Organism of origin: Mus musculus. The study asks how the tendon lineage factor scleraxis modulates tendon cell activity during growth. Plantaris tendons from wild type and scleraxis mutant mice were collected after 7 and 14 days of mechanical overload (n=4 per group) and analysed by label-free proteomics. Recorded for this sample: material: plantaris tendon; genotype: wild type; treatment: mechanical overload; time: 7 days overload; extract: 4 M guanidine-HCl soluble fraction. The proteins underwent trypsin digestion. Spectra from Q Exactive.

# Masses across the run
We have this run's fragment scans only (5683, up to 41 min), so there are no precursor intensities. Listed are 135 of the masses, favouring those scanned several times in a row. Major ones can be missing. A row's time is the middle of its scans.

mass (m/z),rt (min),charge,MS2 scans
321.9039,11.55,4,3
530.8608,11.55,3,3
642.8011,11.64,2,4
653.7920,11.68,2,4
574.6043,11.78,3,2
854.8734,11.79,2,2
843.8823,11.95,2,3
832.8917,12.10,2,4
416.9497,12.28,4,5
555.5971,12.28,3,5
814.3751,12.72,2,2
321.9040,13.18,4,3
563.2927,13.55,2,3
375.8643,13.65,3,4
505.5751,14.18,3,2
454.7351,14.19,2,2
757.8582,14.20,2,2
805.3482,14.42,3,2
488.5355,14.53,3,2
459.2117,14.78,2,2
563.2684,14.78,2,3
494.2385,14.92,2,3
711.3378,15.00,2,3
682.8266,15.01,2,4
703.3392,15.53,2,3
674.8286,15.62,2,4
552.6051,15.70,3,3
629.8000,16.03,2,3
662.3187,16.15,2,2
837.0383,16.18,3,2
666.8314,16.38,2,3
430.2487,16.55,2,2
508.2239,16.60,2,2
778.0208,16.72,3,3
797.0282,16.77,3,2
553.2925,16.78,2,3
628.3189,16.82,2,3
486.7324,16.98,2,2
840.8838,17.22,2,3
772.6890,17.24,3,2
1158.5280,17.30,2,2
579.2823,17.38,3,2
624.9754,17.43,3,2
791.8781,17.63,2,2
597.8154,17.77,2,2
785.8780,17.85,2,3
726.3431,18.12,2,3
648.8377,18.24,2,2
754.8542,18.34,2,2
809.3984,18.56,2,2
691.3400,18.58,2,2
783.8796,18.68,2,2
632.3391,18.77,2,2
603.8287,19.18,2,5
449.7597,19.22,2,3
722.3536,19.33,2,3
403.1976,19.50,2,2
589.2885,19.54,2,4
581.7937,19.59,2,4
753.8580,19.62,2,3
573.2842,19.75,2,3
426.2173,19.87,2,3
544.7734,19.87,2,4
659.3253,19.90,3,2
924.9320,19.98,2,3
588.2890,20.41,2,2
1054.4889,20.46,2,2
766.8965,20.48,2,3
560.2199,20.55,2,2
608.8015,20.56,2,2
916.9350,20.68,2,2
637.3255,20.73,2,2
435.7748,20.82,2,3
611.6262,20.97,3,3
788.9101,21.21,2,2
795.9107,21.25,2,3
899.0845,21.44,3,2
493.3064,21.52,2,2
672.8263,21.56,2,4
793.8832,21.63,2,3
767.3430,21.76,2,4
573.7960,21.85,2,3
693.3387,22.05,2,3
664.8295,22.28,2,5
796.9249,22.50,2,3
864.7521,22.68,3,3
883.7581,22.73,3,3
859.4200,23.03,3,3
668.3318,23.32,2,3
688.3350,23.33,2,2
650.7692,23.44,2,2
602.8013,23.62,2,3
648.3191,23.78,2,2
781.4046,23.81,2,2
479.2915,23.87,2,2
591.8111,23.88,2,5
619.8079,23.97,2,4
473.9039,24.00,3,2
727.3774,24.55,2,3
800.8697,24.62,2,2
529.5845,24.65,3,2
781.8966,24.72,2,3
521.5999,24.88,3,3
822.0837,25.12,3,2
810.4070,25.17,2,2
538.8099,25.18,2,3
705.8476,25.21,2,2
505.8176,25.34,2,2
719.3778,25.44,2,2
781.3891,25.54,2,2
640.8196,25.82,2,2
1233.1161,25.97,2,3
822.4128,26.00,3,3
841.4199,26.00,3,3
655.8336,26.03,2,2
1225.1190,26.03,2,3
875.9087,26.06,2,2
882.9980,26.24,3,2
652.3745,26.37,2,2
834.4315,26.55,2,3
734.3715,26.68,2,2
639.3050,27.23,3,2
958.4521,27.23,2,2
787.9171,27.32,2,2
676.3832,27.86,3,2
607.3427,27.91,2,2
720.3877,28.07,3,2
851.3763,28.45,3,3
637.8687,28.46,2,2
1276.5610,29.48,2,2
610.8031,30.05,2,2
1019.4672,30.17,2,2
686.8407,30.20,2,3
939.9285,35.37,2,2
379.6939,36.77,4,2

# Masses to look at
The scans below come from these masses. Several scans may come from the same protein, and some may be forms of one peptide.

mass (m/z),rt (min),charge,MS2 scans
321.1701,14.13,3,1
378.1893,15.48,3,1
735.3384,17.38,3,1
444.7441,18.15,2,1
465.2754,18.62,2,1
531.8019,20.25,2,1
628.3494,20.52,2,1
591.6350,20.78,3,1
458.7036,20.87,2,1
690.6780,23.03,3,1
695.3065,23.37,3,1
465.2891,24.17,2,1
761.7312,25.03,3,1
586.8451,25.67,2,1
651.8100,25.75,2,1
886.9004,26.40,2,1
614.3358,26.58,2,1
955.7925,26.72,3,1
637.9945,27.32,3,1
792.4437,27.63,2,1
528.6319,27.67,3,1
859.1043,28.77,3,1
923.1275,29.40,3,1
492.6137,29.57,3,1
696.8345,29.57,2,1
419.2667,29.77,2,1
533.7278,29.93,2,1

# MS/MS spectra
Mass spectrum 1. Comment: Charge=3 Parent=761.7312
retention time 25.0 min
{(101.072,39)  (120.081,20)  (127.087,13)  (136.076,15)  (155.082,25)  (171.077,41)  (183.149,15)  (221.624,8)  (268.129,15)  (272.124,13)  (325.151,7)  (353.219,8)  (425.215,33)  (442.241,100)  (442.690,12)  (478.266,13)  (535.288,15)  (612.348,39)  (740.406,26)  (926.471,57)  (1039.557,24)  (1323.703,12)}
Top hit: GSQGPP(ox)GPIGPP(ox)GLIGEQGIP(ox)GPR 0.25
From: Collagen alpha-3(VI) chain (Col6a3, E9PWQ3), if the peptide is right
Peak assignments: imm. Q (101.07) | int GP-28 (127.09) | int GP (155.08) | int P(ox)G (171.08) | y4^2 (221.62) | int GPP(ox) (268.13) | int GPP(ox)G (325.15) | y4-17 (425.22) | y4 (442.24) | int PP(ox)GPI (478.27) | int PP(ox)GPIG (535.29) | y6 (612.35) | y7 (740.41) | y9 (926.47) | y10 (1039.56)

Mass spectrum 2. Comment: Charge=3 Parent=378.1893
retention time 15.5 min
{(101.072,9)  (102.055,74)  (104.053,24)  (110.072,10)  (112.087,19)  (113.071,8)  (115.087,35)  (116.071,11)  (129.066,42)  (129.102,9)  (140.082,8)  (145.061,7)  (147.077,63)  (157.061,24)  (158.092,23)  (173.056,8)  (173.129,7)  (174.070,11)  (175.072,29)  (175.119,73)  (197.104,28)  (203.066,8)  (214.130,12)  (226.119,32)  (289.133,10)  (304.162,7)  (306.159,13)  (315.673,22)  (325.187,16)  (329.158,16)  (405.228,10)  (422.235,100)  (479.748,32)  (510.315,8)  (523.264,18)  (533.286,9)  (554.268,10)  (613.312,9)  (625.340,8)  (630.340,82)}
Top hit: SSDGRPQVMR 0.99
From: Tenascin XB (Tnxb, A0A5F8MPH8)
Peak assignments: imm. Q (101.07) | imm. M (104.05) | imm. R-17 (112.09) | int DG-28 (145.06) | a2 (147.08) | b2-18 (157.06) | y1-17 (158.09) | int DG (173.06) | b2 (175.07) | y1 (175.12) | int SD (203.07) | int GR (214.13) | int PQ (226.12) | y2-17 (289.13) | y2 (306.16) | y5^2 (315.67) | int PQV (325.19) | int DGR (329.16) | y3 (405.23) | y7^2 (422.24) | y8^2 (479.75) | y9^2 (523.26) | y4 (533.29) | y5-17 (613.31) | y5 (630.34)

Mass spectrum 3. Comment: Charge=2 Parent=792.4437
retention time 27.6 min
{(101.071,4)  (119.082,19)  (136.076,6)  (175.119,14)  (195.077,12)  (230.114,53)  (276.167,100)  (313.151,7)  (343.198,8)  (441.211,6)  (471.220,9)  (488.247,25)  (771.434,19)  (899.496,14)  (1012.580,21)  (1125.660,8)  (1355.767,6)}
Top hit: TQTQILQGLIPDTR 0.99
From: Tenascin XB (Tnxb, A0A5F8MPH8)
Peak assignments: imm. Q (101.07) | y1 (175.12) | b2 (230.11) | y2 (276.17) | b3-18 (313.15) | int TQI (343.20) | b4-18 (441.21) | y4-17 (471.22) | y4 (488.25) | y7 (771.43) | y8 (899.50) | y9 (1012.58) | y10 (1125.66)

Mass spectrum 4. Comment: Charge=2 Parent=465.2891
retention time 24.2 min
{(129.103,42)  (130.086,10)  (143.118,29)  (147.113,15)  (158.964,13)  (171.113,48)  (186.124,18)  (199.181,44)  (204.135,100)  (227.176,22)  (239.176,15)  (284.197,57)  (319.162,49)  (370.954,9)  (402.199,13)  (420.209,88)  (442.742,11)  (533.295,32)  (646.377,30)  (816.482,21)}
Top hit: IGILITDGK 0.95
From: Collagen alpha-1(XIV) chain (Col14a1, Q80X19)
Peak assignments: y1-18 (129.10) | y1-17 (130.09) | a2 (143.12) | y1 (147.11) | b2 (171.11) | y2-18 (186.12) | int IL-28 (199.18) | y2 (204.14) | int IL (227.18) | b3 (284.20) | y3 (319.16) | y4-18 (402.20) | y4 (420.21) | y5 (533.30) | y6 (646.38) | y8 (816.48)

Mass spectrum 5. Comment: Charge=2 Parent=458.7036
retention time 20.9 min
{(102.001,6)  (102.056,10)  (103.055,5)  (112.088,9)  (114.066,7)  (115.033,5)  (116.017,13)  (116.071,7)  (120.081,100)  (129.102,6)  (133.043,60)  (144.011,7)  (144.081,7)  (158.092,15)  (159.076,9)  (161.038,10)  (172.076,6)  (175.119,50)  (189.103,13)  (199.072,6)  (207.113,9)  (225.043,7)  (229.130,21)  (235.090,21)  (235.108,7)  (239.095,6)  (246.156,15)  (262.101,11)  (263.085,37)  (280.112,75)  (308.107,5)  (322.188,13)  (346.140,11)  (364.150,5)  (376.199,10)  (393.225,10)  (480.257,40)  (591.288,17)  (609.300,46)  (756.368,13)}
Top hit: C(cam)FESFAR 0.99
From: Proteoglycan 4 (Prg4, Q9JM99)
Peak assignments: imm. E (102.06) | imm. R-17 (112.09) | imm. F (120.08) | a1 (133.04) | y1-17 (158.09) | y1 (175.12) | int SF-28 (207.11) | y2-17 (229.13) | int SF (235.11) | y2 (246.16) | a2 (280.11) | b2 (308.11) | int FES-18 (346.14) | int FES (364.15) | y3-17 (376.20) | y3 (393.23) | y4 (480.26) | y5-18 (591.29) | y5 (609.30) | y6 (756.37)

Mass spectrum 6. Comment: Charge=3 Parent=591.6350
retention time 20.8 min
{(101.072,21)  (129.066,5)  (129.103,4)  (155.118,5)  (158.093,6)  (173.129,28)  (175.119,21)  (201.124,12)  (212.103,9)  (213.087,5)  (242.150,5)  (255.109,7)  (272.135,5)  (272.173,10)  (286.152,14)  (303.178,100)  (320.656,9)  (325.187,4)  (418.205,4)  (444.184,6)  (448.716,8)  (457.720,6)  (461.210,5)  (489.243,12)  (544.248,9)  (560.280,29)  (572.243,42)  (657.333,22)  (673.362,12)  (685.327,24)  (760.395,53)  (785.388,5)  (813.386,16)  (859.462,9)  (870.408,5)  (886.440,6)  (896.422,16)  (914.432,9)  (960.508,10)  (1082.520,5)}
Top hit: DRDGQLQTVSLAADQR 0.99
From: Tenascin XB (Tnxb, A0A5F8MPH8)
Peak assignments: imm. Q (101.07) | y1-17 (158.09) | int TV-28 (173.13) | y1 (175.12) | int TV (201.12) | int QL (242.15) | b2-17 (255.11) | b2 (272.14) | y2-17 (286.15) | y2 (303.18) | y3 (418.21) | b4 (444.18) | b8-18^2 (448.72) | b8^2 (457.72) | y4 (489.24) | a5 (544.25) | y5 (560.28) | b5 (572.24) | a6 (657.33) | y6 (673.36) | b6 (685.33) | y7 (760.40) | a7 (785.39) | b7 (813.39) | y8 (859.46) | a8 (886.44) | b8-18 (896.42) | b8 (914.43) | y9 (960.51) | b10-18 (1082.52)

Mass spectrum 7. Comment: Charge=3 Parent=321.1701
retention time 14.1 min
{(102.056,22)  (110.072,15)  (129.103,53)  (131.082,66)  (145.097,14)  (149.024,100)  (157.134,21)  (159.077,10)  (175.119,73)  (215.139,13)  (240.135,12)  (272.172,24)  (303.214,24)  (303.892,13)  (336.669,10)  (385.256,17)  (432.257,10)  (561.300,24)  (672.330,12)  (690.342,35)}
Top hit: SALEEEKR 0.99
From: Myocilin (Myoc, O70624)
Peak assignments: imm. E (102.06) | a2 (131.08) | b2 (159.08) | y1 (175.12) | y2 (303.21) | y5-18^2 (336.67) | y3 (432.26) | y4 (561.30) | y5-18 (672.33) | y5 (690.34)

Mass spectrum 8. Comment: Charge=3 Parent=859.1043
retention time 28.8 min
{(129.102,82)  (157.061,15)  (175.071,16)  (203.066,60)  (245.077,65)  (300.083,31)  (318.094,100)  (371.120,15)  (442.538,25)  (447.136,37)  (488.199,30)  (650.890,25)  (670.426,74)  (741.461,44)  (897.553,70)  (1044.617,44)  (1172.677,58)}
Top hit: SDDEVDDSAVELKQFGVAPLTIAR 0.90
From: Collagen alpha-3(VI) chain (Col6a3, E9PWQ3)
Peak assignments: a2 (175.07) | b2 (203.07) | int DE (245.08) | b3-18 (300.08) | b3 (318.09) | b4 (447.14) | y12^2 (650.89) | y6 (670.43) | y7 (741.46) | y9 (897.55) | y10 (1044.62) | y11 (1172.68)

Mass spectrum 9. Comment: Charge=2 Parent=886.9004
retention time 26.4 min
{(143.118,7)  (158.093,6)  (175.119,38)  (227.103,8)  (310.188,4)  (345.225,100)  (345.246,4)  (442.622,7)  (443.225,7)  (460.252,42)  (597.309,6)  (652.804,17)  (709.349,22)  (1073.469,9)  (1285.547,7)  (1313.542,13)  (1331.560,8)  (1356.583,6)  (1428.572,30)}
Top hit: WTISHFSFC(cam)M(ox)DGIR 0.65; or W(ox)TISHFSFC(cam)MDGIR 0.15; or WTISH(ox)FSFC(cam)MDGIR 0.10
Too few site-determining ions to place the modification firmly.
From: Speckle-type BTB/POZ protein family member 3 (Spopfm3, E0CXI6)
Peak assignments, taking the likeliest candidate: y1-17 (158.09) | y1 (175.12) | y3 (345.23) | y4-17 (443.23) | y4 (460.25) | y10 (1285.55) | b10 (1313.54) | b11 (1428.57)

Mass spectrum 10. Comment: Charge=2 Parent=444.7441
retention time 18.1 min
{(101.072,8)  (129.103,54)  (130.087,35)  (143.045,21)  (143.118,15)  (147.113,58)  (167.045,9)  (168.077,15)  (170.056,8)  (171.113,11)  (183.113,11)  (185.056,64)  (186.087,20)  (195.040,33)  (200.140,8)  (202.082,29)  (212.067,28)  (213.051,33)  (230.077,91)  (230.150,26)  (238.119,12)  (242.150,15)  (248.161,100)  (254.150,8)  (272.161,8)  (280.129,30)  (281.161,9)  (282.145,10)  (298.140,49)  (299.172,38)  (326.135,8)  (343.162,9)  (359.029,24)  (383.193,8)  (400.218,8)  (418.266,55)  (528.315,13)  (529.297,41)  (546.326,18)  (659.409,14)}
Top hit: no confident match

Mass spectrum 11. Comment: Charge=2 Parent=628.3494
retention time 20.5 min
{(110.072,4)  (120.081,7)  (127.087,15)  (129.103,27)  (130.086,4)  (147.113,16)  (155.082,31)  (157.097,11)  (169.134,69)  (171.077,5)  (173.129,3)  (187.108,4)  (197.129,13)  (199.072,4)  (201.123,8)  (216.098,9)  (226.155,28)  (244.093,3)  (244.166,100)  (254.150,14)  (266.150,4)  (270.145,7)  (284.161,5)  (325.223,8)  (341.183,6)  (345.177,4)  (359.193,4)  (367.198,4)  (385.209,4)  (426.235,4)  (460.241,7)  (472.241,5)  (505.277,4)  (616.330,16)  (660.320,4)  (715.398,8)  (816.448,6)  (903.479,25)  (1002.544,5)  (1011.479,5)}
Top hit: VGPVSTVGVTDPK 0.99
From: Tenascin XB (Tnxb, A0A5F8MPH8)
Peak assignments: int GP-28 (127.09) | a2 (129.10) | y1-17 (130.09) | y1 (147.11) | int GP (155.08) | b2 (157.10) | int PV-28 (169.13) | int TV-28 (173.13) | int VS (187.11) | int PV (197.13) | int TV (201.12) | a3 (226.16) | y2 (244.17) | b3 (254.15) | int PVS-18 (266.15) | int PVS (284.16) | y3-18 (341.18) | int STVG (345.18) | y3 (359.19) | int PVST (385.21) | y4 (460.24) | y6 (616.33) | y7 (715.40) | y8 (816.45) | y9 (903.48) | y10 (1002.54)

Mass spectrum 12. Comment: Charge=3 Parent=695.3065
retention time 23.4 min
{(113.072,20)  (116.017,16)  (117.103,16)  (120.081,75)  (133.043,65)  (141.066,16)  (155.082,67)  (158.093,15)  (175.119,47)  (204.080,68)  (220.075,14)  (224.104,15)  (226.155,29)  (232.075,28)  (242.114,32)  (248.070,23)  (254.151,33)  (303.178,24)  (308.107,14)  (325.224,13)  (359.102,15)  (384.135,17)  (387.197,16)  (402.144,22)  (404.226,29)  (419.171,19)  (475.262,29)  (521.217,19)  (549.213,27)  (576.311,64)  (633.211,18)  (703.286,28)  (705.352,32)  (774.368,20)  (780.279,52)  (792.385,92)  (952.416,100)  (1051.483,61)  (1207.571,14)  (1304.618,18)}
Top hit: C(cam)APGSC(cam)FPGVVC(cam)SETATGAR 0.99
From: Cartilage oligomeric matrix protein (Comp, Q9R0G6)
Peak assignments: imm. F (120.08) | a1 (133.04) | int PG (155.08) | y1-17 (158.09) | y1 (175.12) | a2 (204.08) | int SC(cam)-28 (220.08) | int PGS-18 (224.10) | b2 (232.08) | int PGS (242.11) | int SC(cam) (248.07) | int PGV (254.15) | y3 (303.18) | int C(cam)F (308.11) | y4-17 (387.20) | int PGSC(cam) (402.14) | y4 (404.23) | y5 (475.26) | int PGSC(cam)F (549.21) | y6 (576.31) | b6 (633.21) | y7 (705.35) | y8-18 (774.37) | b7 (780.28) | y8 (792.39) | y9 (952.42) | y10 (1051.48) | y12 (1207.57) | y13 (1304.62)

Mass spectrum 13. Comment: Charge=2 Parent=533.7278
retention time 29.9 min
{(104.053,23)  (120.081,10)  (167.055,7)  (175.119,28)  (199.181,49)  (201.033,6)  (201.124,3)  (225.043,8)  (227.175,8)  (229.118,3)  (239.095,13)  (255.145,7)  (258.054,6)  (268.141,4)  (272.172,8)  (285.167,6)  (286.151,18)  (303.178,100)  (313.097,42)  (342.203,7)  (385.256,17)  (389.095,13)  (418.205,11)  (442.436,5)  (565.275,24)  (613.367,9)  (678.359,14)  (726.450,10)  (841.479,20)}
Top hit: C(pyrocam)GGMLFDQR 0.75
From: Cartilage intermediate layer protein 2 (Cilp2, D3Z7H8), if the peptide is right
Peak assignments: imm. M (104.05) | imm. F (120.08) | y1 (175.12) | b2 (201.03) | b3 (258.05) | y2-18 (285.17) | y2-17 (286.15) | y2 (303.18) | b4 (389.10) | y3 (418.21) | y4 (565.28) | y5 (678.36)

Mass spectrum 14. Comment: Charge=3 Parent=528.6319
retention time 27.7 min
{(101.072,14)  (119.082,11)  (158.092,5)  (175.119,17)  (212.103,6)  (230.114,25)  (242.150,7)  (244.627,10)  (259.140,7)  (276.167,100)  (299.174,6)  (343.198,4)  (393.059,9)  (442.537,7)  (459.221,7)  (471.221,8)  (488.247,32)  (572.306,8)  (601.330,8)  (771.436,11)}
The same neutral mass as scan 3, in a different charge state and at about the same time. The peaks in common include that scan's b2, y1, y2, y4 and y7.
Top hit: TQTQILQGLIPDTR 0.99
From: Tenascin XB (Tnxb, A0A5F8MPH8)
Peak assignments: imm. Q (101.07) | y1-17 (158.09) | y1 (175.12) | b2-18 (212.10) | b2 (230.11) | int QI (242.15) | y4^2 (244.63) | y2-17 (259.14) | y2 (276.17) | int LQG (299.17) | int TQI (343.20) | b4 (459.22) | y4-17 (471.22) | y4 (488.25) | b5 (572.31) | y5 (601.33) | y7 (771.44)

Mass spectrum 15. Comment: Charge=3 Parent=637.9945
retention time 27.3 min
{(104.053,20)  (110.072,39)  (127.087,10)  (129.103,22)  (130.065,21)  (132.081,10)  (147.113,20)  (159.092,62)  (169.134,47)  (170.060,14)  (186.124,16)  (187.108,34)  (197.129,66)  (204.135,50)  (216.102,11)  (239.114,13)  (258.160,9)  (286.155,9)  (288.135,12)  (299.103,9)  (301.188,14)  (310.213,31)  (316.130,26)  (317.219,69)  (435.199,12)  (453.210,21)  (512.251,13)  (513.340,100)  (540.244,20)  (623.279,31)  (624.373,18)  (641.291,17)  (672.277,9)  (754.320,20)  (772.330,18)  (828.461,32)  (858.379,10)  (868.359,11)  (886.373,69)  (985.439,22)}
Top hit: DVTHSTMNVVWEPVLGK 0.99
From: Collagen alpha-1(XII) chain (Col12a1, Q60847)
Peak assignments: imm. M (104.05) | imm. H (110.07) | y1-18 (129.10) | y1 (147.11) | imm. W (159.09) | int PV-28 (169.13) | y2-18 (186.12) | a2 (187.11) | int PV (197.13) | y2 (204.14) | int TH (239.11) | int VW-28 (258.16) | int VW (286.16) | int WE-28 (288.14) | int PVL (310.21) | int WE (316.13) | y3 (317.22) | b4-18 (435.20) | b4 (453.21) | a5 (512.25) | y5 (513.34) | b5 (540.24) | b6-18 (623.28) | y6-18 (624.37) | b6 (641.29) | b7-18 (754.32) | b7 (772.33) | y7 (828.46) | a8 (858.38) | b8-18 (868.36) | b8 (886.37) | b9 (985.44)

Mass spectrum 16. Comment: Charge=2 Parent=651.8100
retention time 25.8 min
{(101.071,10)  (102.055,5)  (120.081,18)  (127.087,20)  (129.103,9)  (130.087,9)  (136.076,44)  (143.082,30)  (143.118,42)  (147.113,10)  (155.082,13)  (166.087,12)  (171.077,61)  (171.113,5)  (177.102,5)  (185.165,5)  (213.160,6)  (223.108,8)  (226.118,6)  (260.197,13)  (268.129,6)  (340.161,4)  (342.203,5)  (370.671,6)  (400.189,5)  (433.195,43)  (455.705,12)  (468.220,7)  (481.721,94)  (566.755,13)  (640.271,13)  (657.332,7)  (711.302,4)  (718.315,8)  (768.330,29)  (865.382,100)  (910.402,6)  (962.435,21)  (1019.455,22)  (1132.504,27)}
Top hit: unknown

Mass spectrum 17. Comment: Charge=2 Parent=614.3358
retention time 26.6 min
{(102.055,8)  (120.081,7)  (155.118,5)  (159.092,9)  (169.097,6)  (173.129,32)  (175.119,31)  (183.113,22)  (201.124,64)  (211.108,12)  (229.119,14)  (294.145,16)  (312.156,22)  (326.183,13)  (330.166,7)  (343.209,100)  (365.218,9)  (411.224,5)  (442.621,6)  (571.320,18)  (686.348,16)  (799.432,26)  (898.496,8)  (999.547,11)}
Top hit: EVTVLDLDPAR 0.99
From: Tenascin XB (Tnxb, A0A5F8MPH8)
Peak assignments: a1 (102.06) | int PA (169.10) | y1 (175.12) | a2 (201.12) | b2-18 (211.11) | b2 (229.12) | b3-18 (312.16) | y3-17 (326.18) | b3 (330.17) | y3 (343.21) | b4-18 (411.22) | y5 (571.32) | y6 (686.35) | y7 (799.43) | y8 (898.50) | y9 (999.55)

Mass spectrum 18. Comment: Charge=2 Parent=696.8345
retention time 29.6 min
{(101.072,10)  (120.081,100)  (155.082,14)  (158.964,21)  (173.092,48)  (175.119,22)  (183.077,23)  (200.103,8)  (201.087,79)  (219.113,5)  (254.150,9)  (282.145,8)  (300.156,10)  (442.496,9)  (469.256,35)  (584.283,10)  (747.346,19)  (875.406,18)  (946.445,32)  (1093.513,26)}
Top hit: EAVFAQYDFFR 0.99
From: Tenascin XB (Tnxb, A0A5F8MPH8)
Peak assignments: imm. Q (101.07) | imm. F (120.08) | a2 (173.09) | y1 (175.12) | b2-18 (183.08) | int AQ (200.10) | b2 (201.09) | int FA (219.11) | b3-18 (282.15) | b3 (300.16) | y3 (469.26) | y4 (584.28) | y5 (747.35) | y6 (875.41) | y7 (946.45) | y8 (1093.51)

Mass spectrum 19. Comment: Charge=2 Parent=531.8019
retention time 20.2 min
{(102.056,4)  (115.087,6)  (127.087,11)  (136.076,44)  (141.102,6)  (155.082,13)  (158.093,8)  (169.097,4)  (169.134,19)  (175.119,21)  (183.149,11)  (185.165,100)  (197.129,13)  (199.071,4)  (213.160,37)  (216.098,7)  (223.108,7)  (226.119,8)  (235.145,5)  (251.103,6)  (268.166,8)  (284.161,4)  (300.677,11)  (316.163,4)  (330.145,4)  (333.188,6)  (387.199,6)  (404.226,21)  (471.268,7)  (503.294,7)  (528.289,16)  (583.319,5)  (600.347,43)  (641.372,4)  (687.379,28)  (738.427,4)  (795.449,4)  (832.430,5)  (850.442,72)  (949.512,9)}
Top hit: IVYSPVAGTR 0.99
From: Collagen alpha-1(XII) chain (Col12a1, Q60847)
Peak assignments: imm. Y (136.08) | y1-17 (158.09) | int PV-28 (169.13) | y1 (175.12) | a2 (185.17) | int PV (197.13) | b2 (213.16) | int YS-28 (223.11) | int YS (251.10) | int PVA (268.17) | int SPV (284.16) | y6^2 (300.68) | y3-17 (316.16) | y3 (333.19) | y4-17 (387.20) | y4 (404.23) | y5 (503.29) | y6-17 (583.32) | y6 (600.35) | b6-18 (641.37) | y7 (687.38) | y8-18 (832.43) | y8 (850.44) | y9 (949.51)

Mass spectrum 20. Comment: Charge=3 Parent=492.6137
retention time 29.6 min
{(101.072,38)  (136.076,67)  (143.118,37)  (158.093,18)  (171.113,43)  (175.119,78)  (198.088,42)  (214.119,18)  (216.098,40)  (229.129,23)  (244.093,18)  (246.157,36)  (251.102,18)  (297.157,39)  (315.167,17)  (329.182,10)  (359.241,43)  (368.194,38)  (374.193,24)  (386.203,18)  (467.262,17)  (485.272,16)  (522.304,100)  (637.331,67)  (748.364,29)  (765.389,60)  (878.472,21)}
Top hit: VAVNTLLQDYLAR 0.99
From: Cartilage intermediate layer protein 2 (Cilp2, D3Z7H8)
Peak assignments: imm. Q (101.07) | imm. Y (136.08) | a2 (143.12) | y1-17 (158.09) | b2 (171.11) | y1 (175.12) | int NT-18 (198.09) | int VN (214.12) | int NT (216.10) | y2-17 (229.13) | int QD (244.09) | y2 (246.16) | int VNT-18 (297.16) | int VNT (315.17) | int NTL (329.18) | y3 (359.24) | y6-18^2 (374.19) | int AVNT (386.20) | b5-18 (467.26) | b5 (485.27) | y4 (522.30) | y5 (637.33) | y6-17 (748.36) | y6 (765.39) | y7 (878.47)

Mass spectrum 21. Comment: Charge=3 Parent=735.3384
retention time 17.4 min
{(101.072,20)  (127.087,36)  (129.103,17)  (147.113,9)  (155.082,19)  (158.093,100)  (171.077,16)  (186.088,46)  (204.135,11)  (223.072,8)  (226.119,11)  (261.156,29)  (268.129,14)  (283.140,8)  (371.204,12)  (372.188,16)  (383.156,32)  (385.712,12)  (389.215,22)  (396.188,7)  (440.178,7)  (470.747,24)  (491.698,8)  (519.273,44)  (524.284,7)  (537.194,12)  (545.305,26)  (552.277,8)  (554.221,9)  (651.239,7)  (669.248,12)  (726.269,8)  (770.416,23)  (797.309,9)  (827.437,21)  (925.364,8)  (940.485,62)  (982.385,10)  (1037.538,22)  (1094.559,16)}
Top hit: no peptide assigned

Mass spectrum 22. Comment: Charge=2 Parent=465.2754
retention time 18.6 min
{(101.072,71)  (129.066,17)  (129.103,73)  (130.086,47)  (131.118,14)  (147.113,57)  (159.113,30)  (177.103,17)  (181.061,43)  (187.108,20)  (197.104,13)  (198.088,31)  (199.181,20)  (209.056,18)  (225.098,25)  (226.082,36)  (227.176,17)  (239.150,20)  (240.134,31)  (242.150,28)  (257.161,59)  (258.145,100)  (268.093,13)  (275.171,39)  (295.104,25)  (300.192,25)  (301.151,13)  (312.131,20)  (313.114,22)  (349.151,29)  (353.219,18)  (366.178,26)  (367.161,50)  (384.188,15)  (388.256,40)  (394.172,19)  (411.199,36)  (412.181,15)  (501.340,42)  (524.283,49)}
Top hit: QNSVLLQK 0.99
From: Collagen alpha-1(XII) chain (Col12a1, Q60847)
Peak assignments: a1 (101.07) | y1-18 (129.10) | y1-17 (130.09) | y1 (147.11) | int SV-28 (159.11) | int SV (187.11) | int LL-28 (199.18) | b2-18 (225.10) | b2-17 (226.08) | int LL (227.18) | int LQ (242.15) | y2-18 (257.16) | y2-17 (258.15) | y2 (275.17) | int SVL (300.19) | int NSV (301.15) | b3-18 (312.13) | b3-17 (313.11) | y3 (388.26) | b4-18 (411.20) | b4-17 (412.18) | y4 (501.34) | b5-18 (524.28)

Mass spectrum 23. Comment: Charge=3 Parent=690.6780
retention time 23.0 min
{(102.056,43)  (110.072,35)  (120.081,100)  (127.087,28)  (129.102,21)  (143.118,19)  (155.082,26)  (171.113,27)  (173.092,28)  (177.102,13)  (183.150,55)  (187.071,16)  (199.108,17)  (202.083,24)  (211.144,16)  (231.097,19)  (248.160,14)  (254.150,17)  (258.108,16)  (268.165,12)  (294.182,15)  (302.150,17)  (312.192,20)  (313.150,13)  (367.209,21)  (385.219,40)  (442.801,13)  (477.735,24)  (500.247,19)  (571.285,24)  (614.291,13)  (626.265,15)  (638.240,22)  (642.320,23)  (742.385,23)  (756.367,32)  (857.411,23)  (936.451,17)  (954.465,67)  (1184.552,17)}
Top hit: FGPLTAEGITEPTNAADHTK 0.99
From: Tenascin XB (Tnxb, A0A5F8MPH8)
Peak assignments: imm. E (102.06) | imm. H (110.07) | imm. F (120.08) | int GP-28 (127.09) | y1-18 (129.10) | int GI-28 (143.12) | int GP (155.08) | int GI (171.11) | int TA (173.09) | a2 (177.10) | int PL-28 (183.15) | int EG (187.07) | int PT (199.11) | int PL (211.14) | int TE (231.10) | y2 (248.16) | int AEG (258.11) | int GPL (268.17) | int PLT-18 (294.18) | b3 (302.15) | int PLT (312.19) | y6-17^2 (313.15) | y3-18 (367.21) | y3 (385.22) | y9^2 (477.74) | y4 (500.25) | y5 (571.29) | y6 (642.32) | y7 (756.37) | y8 (857.41) | y9-18 (936.45) | y9 (954.47) | y11 (1184.55)

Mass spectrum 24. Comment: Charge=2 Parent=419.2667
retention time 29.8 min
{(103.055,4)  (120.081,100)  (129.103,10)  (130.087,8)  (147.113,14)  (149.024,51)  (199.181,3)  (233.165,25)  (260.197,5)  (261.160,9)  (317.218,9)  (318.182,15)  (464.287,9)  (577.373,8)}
Top hit: FLLFGLK 0.99
From: Tenascin XB (Tnxb, A0A5F8MPH8)
Peak assignments: imm. F (120.08) | y1-18 (129.10) | y1-17 (130.09) | y1 (147.11) | a2 (233.17) | y2 (260.20) | b2 (261.16) | y3 (317.22) | int LFG (318.18) | y4 (464.29) | y5 (577.37)

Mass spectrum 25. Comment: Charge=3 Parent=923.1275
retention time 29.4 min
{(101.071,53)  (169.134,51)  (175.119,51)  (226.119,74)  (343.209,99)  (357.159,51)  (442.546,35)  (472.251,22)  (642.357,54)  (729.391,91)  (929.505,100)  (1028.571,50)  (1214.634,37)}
Top hit: DTQGQPQMVPVSGDLGEVTVSGLEPAR 0.90
From: Tenascin XB (Tnxb, A0A5F8MPH8)
Peak assignments: imm. Q (101.07) | y1 (175.12) | int QP (226.12) | y3 (343.21) | int PQM (357.16) | y4 (472.25) | y6 (642.36) | y7 (729.39) | y9 (929.51) | y10 (1028.57) | y12 (1214.63)

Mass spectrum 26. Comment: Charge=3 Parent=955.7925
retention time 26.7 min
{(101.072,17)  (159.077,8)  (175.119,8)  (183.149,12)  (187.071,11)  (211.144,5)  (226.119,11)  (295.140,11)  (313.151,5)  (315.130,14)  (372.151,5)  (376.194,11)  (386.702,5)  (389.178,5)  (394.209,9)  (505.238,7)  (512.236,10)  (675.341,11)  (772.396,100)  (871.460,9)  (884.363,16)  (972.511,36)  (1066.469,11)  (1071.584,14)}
Top hit: DAQGQPQSVPIEGDENEVTVPGLESNR 0.90
From: Tenascin XB (Tnxb, A0A5F8MPH8)
Peak assignments: imm. Q (101.07) | a2 (159.08) | y1 (175.12) | int PI-28 (183.15) | b2 (187.07) | int PI (211.14) | int QP (226.12) | int PQS-18 (295.14) | int PQS (313.15) | b3 (315.13) | b4 (372.15) | y3 (376.19) | y7^2 (386.70) | y4 (505.24) | int PIEGD (512.24) | y6 (675.34) | y7 (772.40) | y8 (871.46) | y9 (972.51) | y10 (1071.58)

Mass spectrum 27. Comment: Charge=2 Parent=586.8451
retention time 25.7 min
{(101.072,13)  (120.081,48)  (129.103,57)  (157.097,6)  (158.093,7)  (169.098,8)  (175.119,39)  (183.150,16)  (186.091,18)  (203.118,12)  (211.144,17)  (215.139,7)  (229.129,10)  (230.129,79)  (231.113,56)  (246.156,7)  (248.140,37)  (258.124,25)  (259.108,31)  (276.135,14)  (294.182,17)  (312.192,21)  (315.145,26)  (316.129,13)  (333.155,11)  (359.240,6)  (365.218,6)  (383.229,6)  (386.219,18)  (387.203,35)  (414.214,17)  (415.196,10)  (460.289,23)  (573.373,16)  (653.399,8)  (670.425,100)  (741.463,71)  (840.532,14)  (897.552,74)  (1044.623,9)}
Compared with scan 8, this peptide measures about 1402.62 Da lighter. Shared peaks include that scan's y6, y7, y9 and y10.
Top hit: QFGVAPLTIAR 0.99
From: Collagen alpha-3(VI) chain (Col6a3, E9PWQ3)
Peak assignments: a1 (101.07) | imm. F (120.08) | int GV-28 (129.10) | int GV (157.10) | y1-17 (158.09) | int AP (169.10) | y1 (175.12) | int PL-28 (183.15) | int PL (211.14) | int LT (215.14) | y2-17 (229.13) | y2 (246.16) | a2 (248.14) | b2-18 (258.12) | b2-17 (259.11) | b2 (276.14) | int PLT-18 (294.18) | int PLT (312.19) | b3-18 (315.15) | b3-17 (316.13) | b3 (333.16) | y3 (359.24) | int APLT (383.23) | b4-18 (414.21) | b4-17 (415.20) | y4 (460.29) | y5 (573.37) | y6-17 (653.40) | y6 (670.43) | y7 (741.46) | y8 (840.53) | y9 (897.55) | y10 (1044.62)

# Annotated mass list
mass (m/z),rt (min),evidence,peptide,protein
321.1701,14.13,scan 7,SALEEEKR,Myoc
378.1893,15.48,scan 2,SSDGRPQVMR,Tnxb
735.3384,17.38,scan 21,unknown,-
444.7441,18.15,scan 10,unknown,-
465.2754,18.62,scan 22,QNSVLLQK,Col12a1
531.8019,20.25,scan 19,IVYSPVAGTR,Col12a1
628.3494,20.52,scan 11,VGPVSTVGVTDPK,Tnxb
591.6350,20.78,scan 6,DRDGQLQTVSLAADQR,Tnxb
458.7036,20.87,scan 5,C(cam)FESFAR,Prg4
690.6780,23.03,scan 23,FGPLTAEGITEPTNAADHTK,Tnxb
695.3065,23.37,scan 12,C(cam)APGSC(cam)FPGVVC(cam)SETATGAR,Comp
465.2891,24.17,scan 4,IGILITDGK,Col14a1
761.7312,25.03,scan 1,GSQGPP(ox)GPIGPP(ox)GLIGEQGIP(ox)GPR (only a guess),"Col6a3, if the peptide is right"
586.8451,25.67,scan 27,QFGVAPLTIAR,Col6a3
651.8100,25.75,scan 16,unknown,-
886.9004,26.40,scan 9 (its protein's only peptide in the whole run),WTISHFSFC(cam)M(ox)DGIR (site uncertain),Spopfm3 (rests on one peptide)
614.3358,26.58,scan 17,EVTVLDLDPAR,Tnxb
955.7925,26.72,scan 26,DAQGQPQSVPIEGDENEVTVPGLESNR,Tnxb
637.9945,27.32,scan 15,DVTHSTMNVVWEPVLGK,Col12a1
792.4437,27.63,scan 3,TQTQILQGLIPDTR,Tnxb
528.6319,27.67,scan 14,TQTQILQGLIPDTR,Tnxb
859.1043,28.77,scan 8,SDDEVDDSAVELKQFGVAPLTIAR,Col6a3
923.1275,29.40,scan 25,DTQGQPQMVPVSGDLGEVTVSGLEPAR,Tnxb
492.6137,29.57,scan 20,VAVNTLLQDYLAR,Cilp2
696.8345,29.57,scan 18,EAVFAQYDFFR,Tnxb
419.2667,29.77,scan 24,FLLFGLK,Tnxb
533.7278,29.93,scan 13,C(pyrocam)GGMLFDQR (uncertain),"Cilp2, if the peptide is right"

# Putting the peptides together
- Scans 2, 3, 6, 11, 14, 17, 18, 23, 24, 25 and 26: 10 peptides of Tenascin XB (Tnxb, A0A5F8MPH8). These scans cover residues 1520-1546, 1739-1748, 1852-1862, 2073-2092, 2494-2506, 3414-3440, 3444-3450, 3601-3616, 3919-3932 and 4239-4249 of its 4356 residues.
- Scans 8 and 27: 2 peptides of Collagen alpha-3(VI) chain (Col6a3, E9PWQ3). These scans cover residues 1345-1368 of its 3284 residues. Scan 1 may belong here too.
- Scans 15, 19 and 22: 3 peptides of Collagen alpha-1(XII) chain (Col12a1, Q60847). These scans cover residues 1576-1592, 1807-1814 and 1968-1977 of its 3120 residues.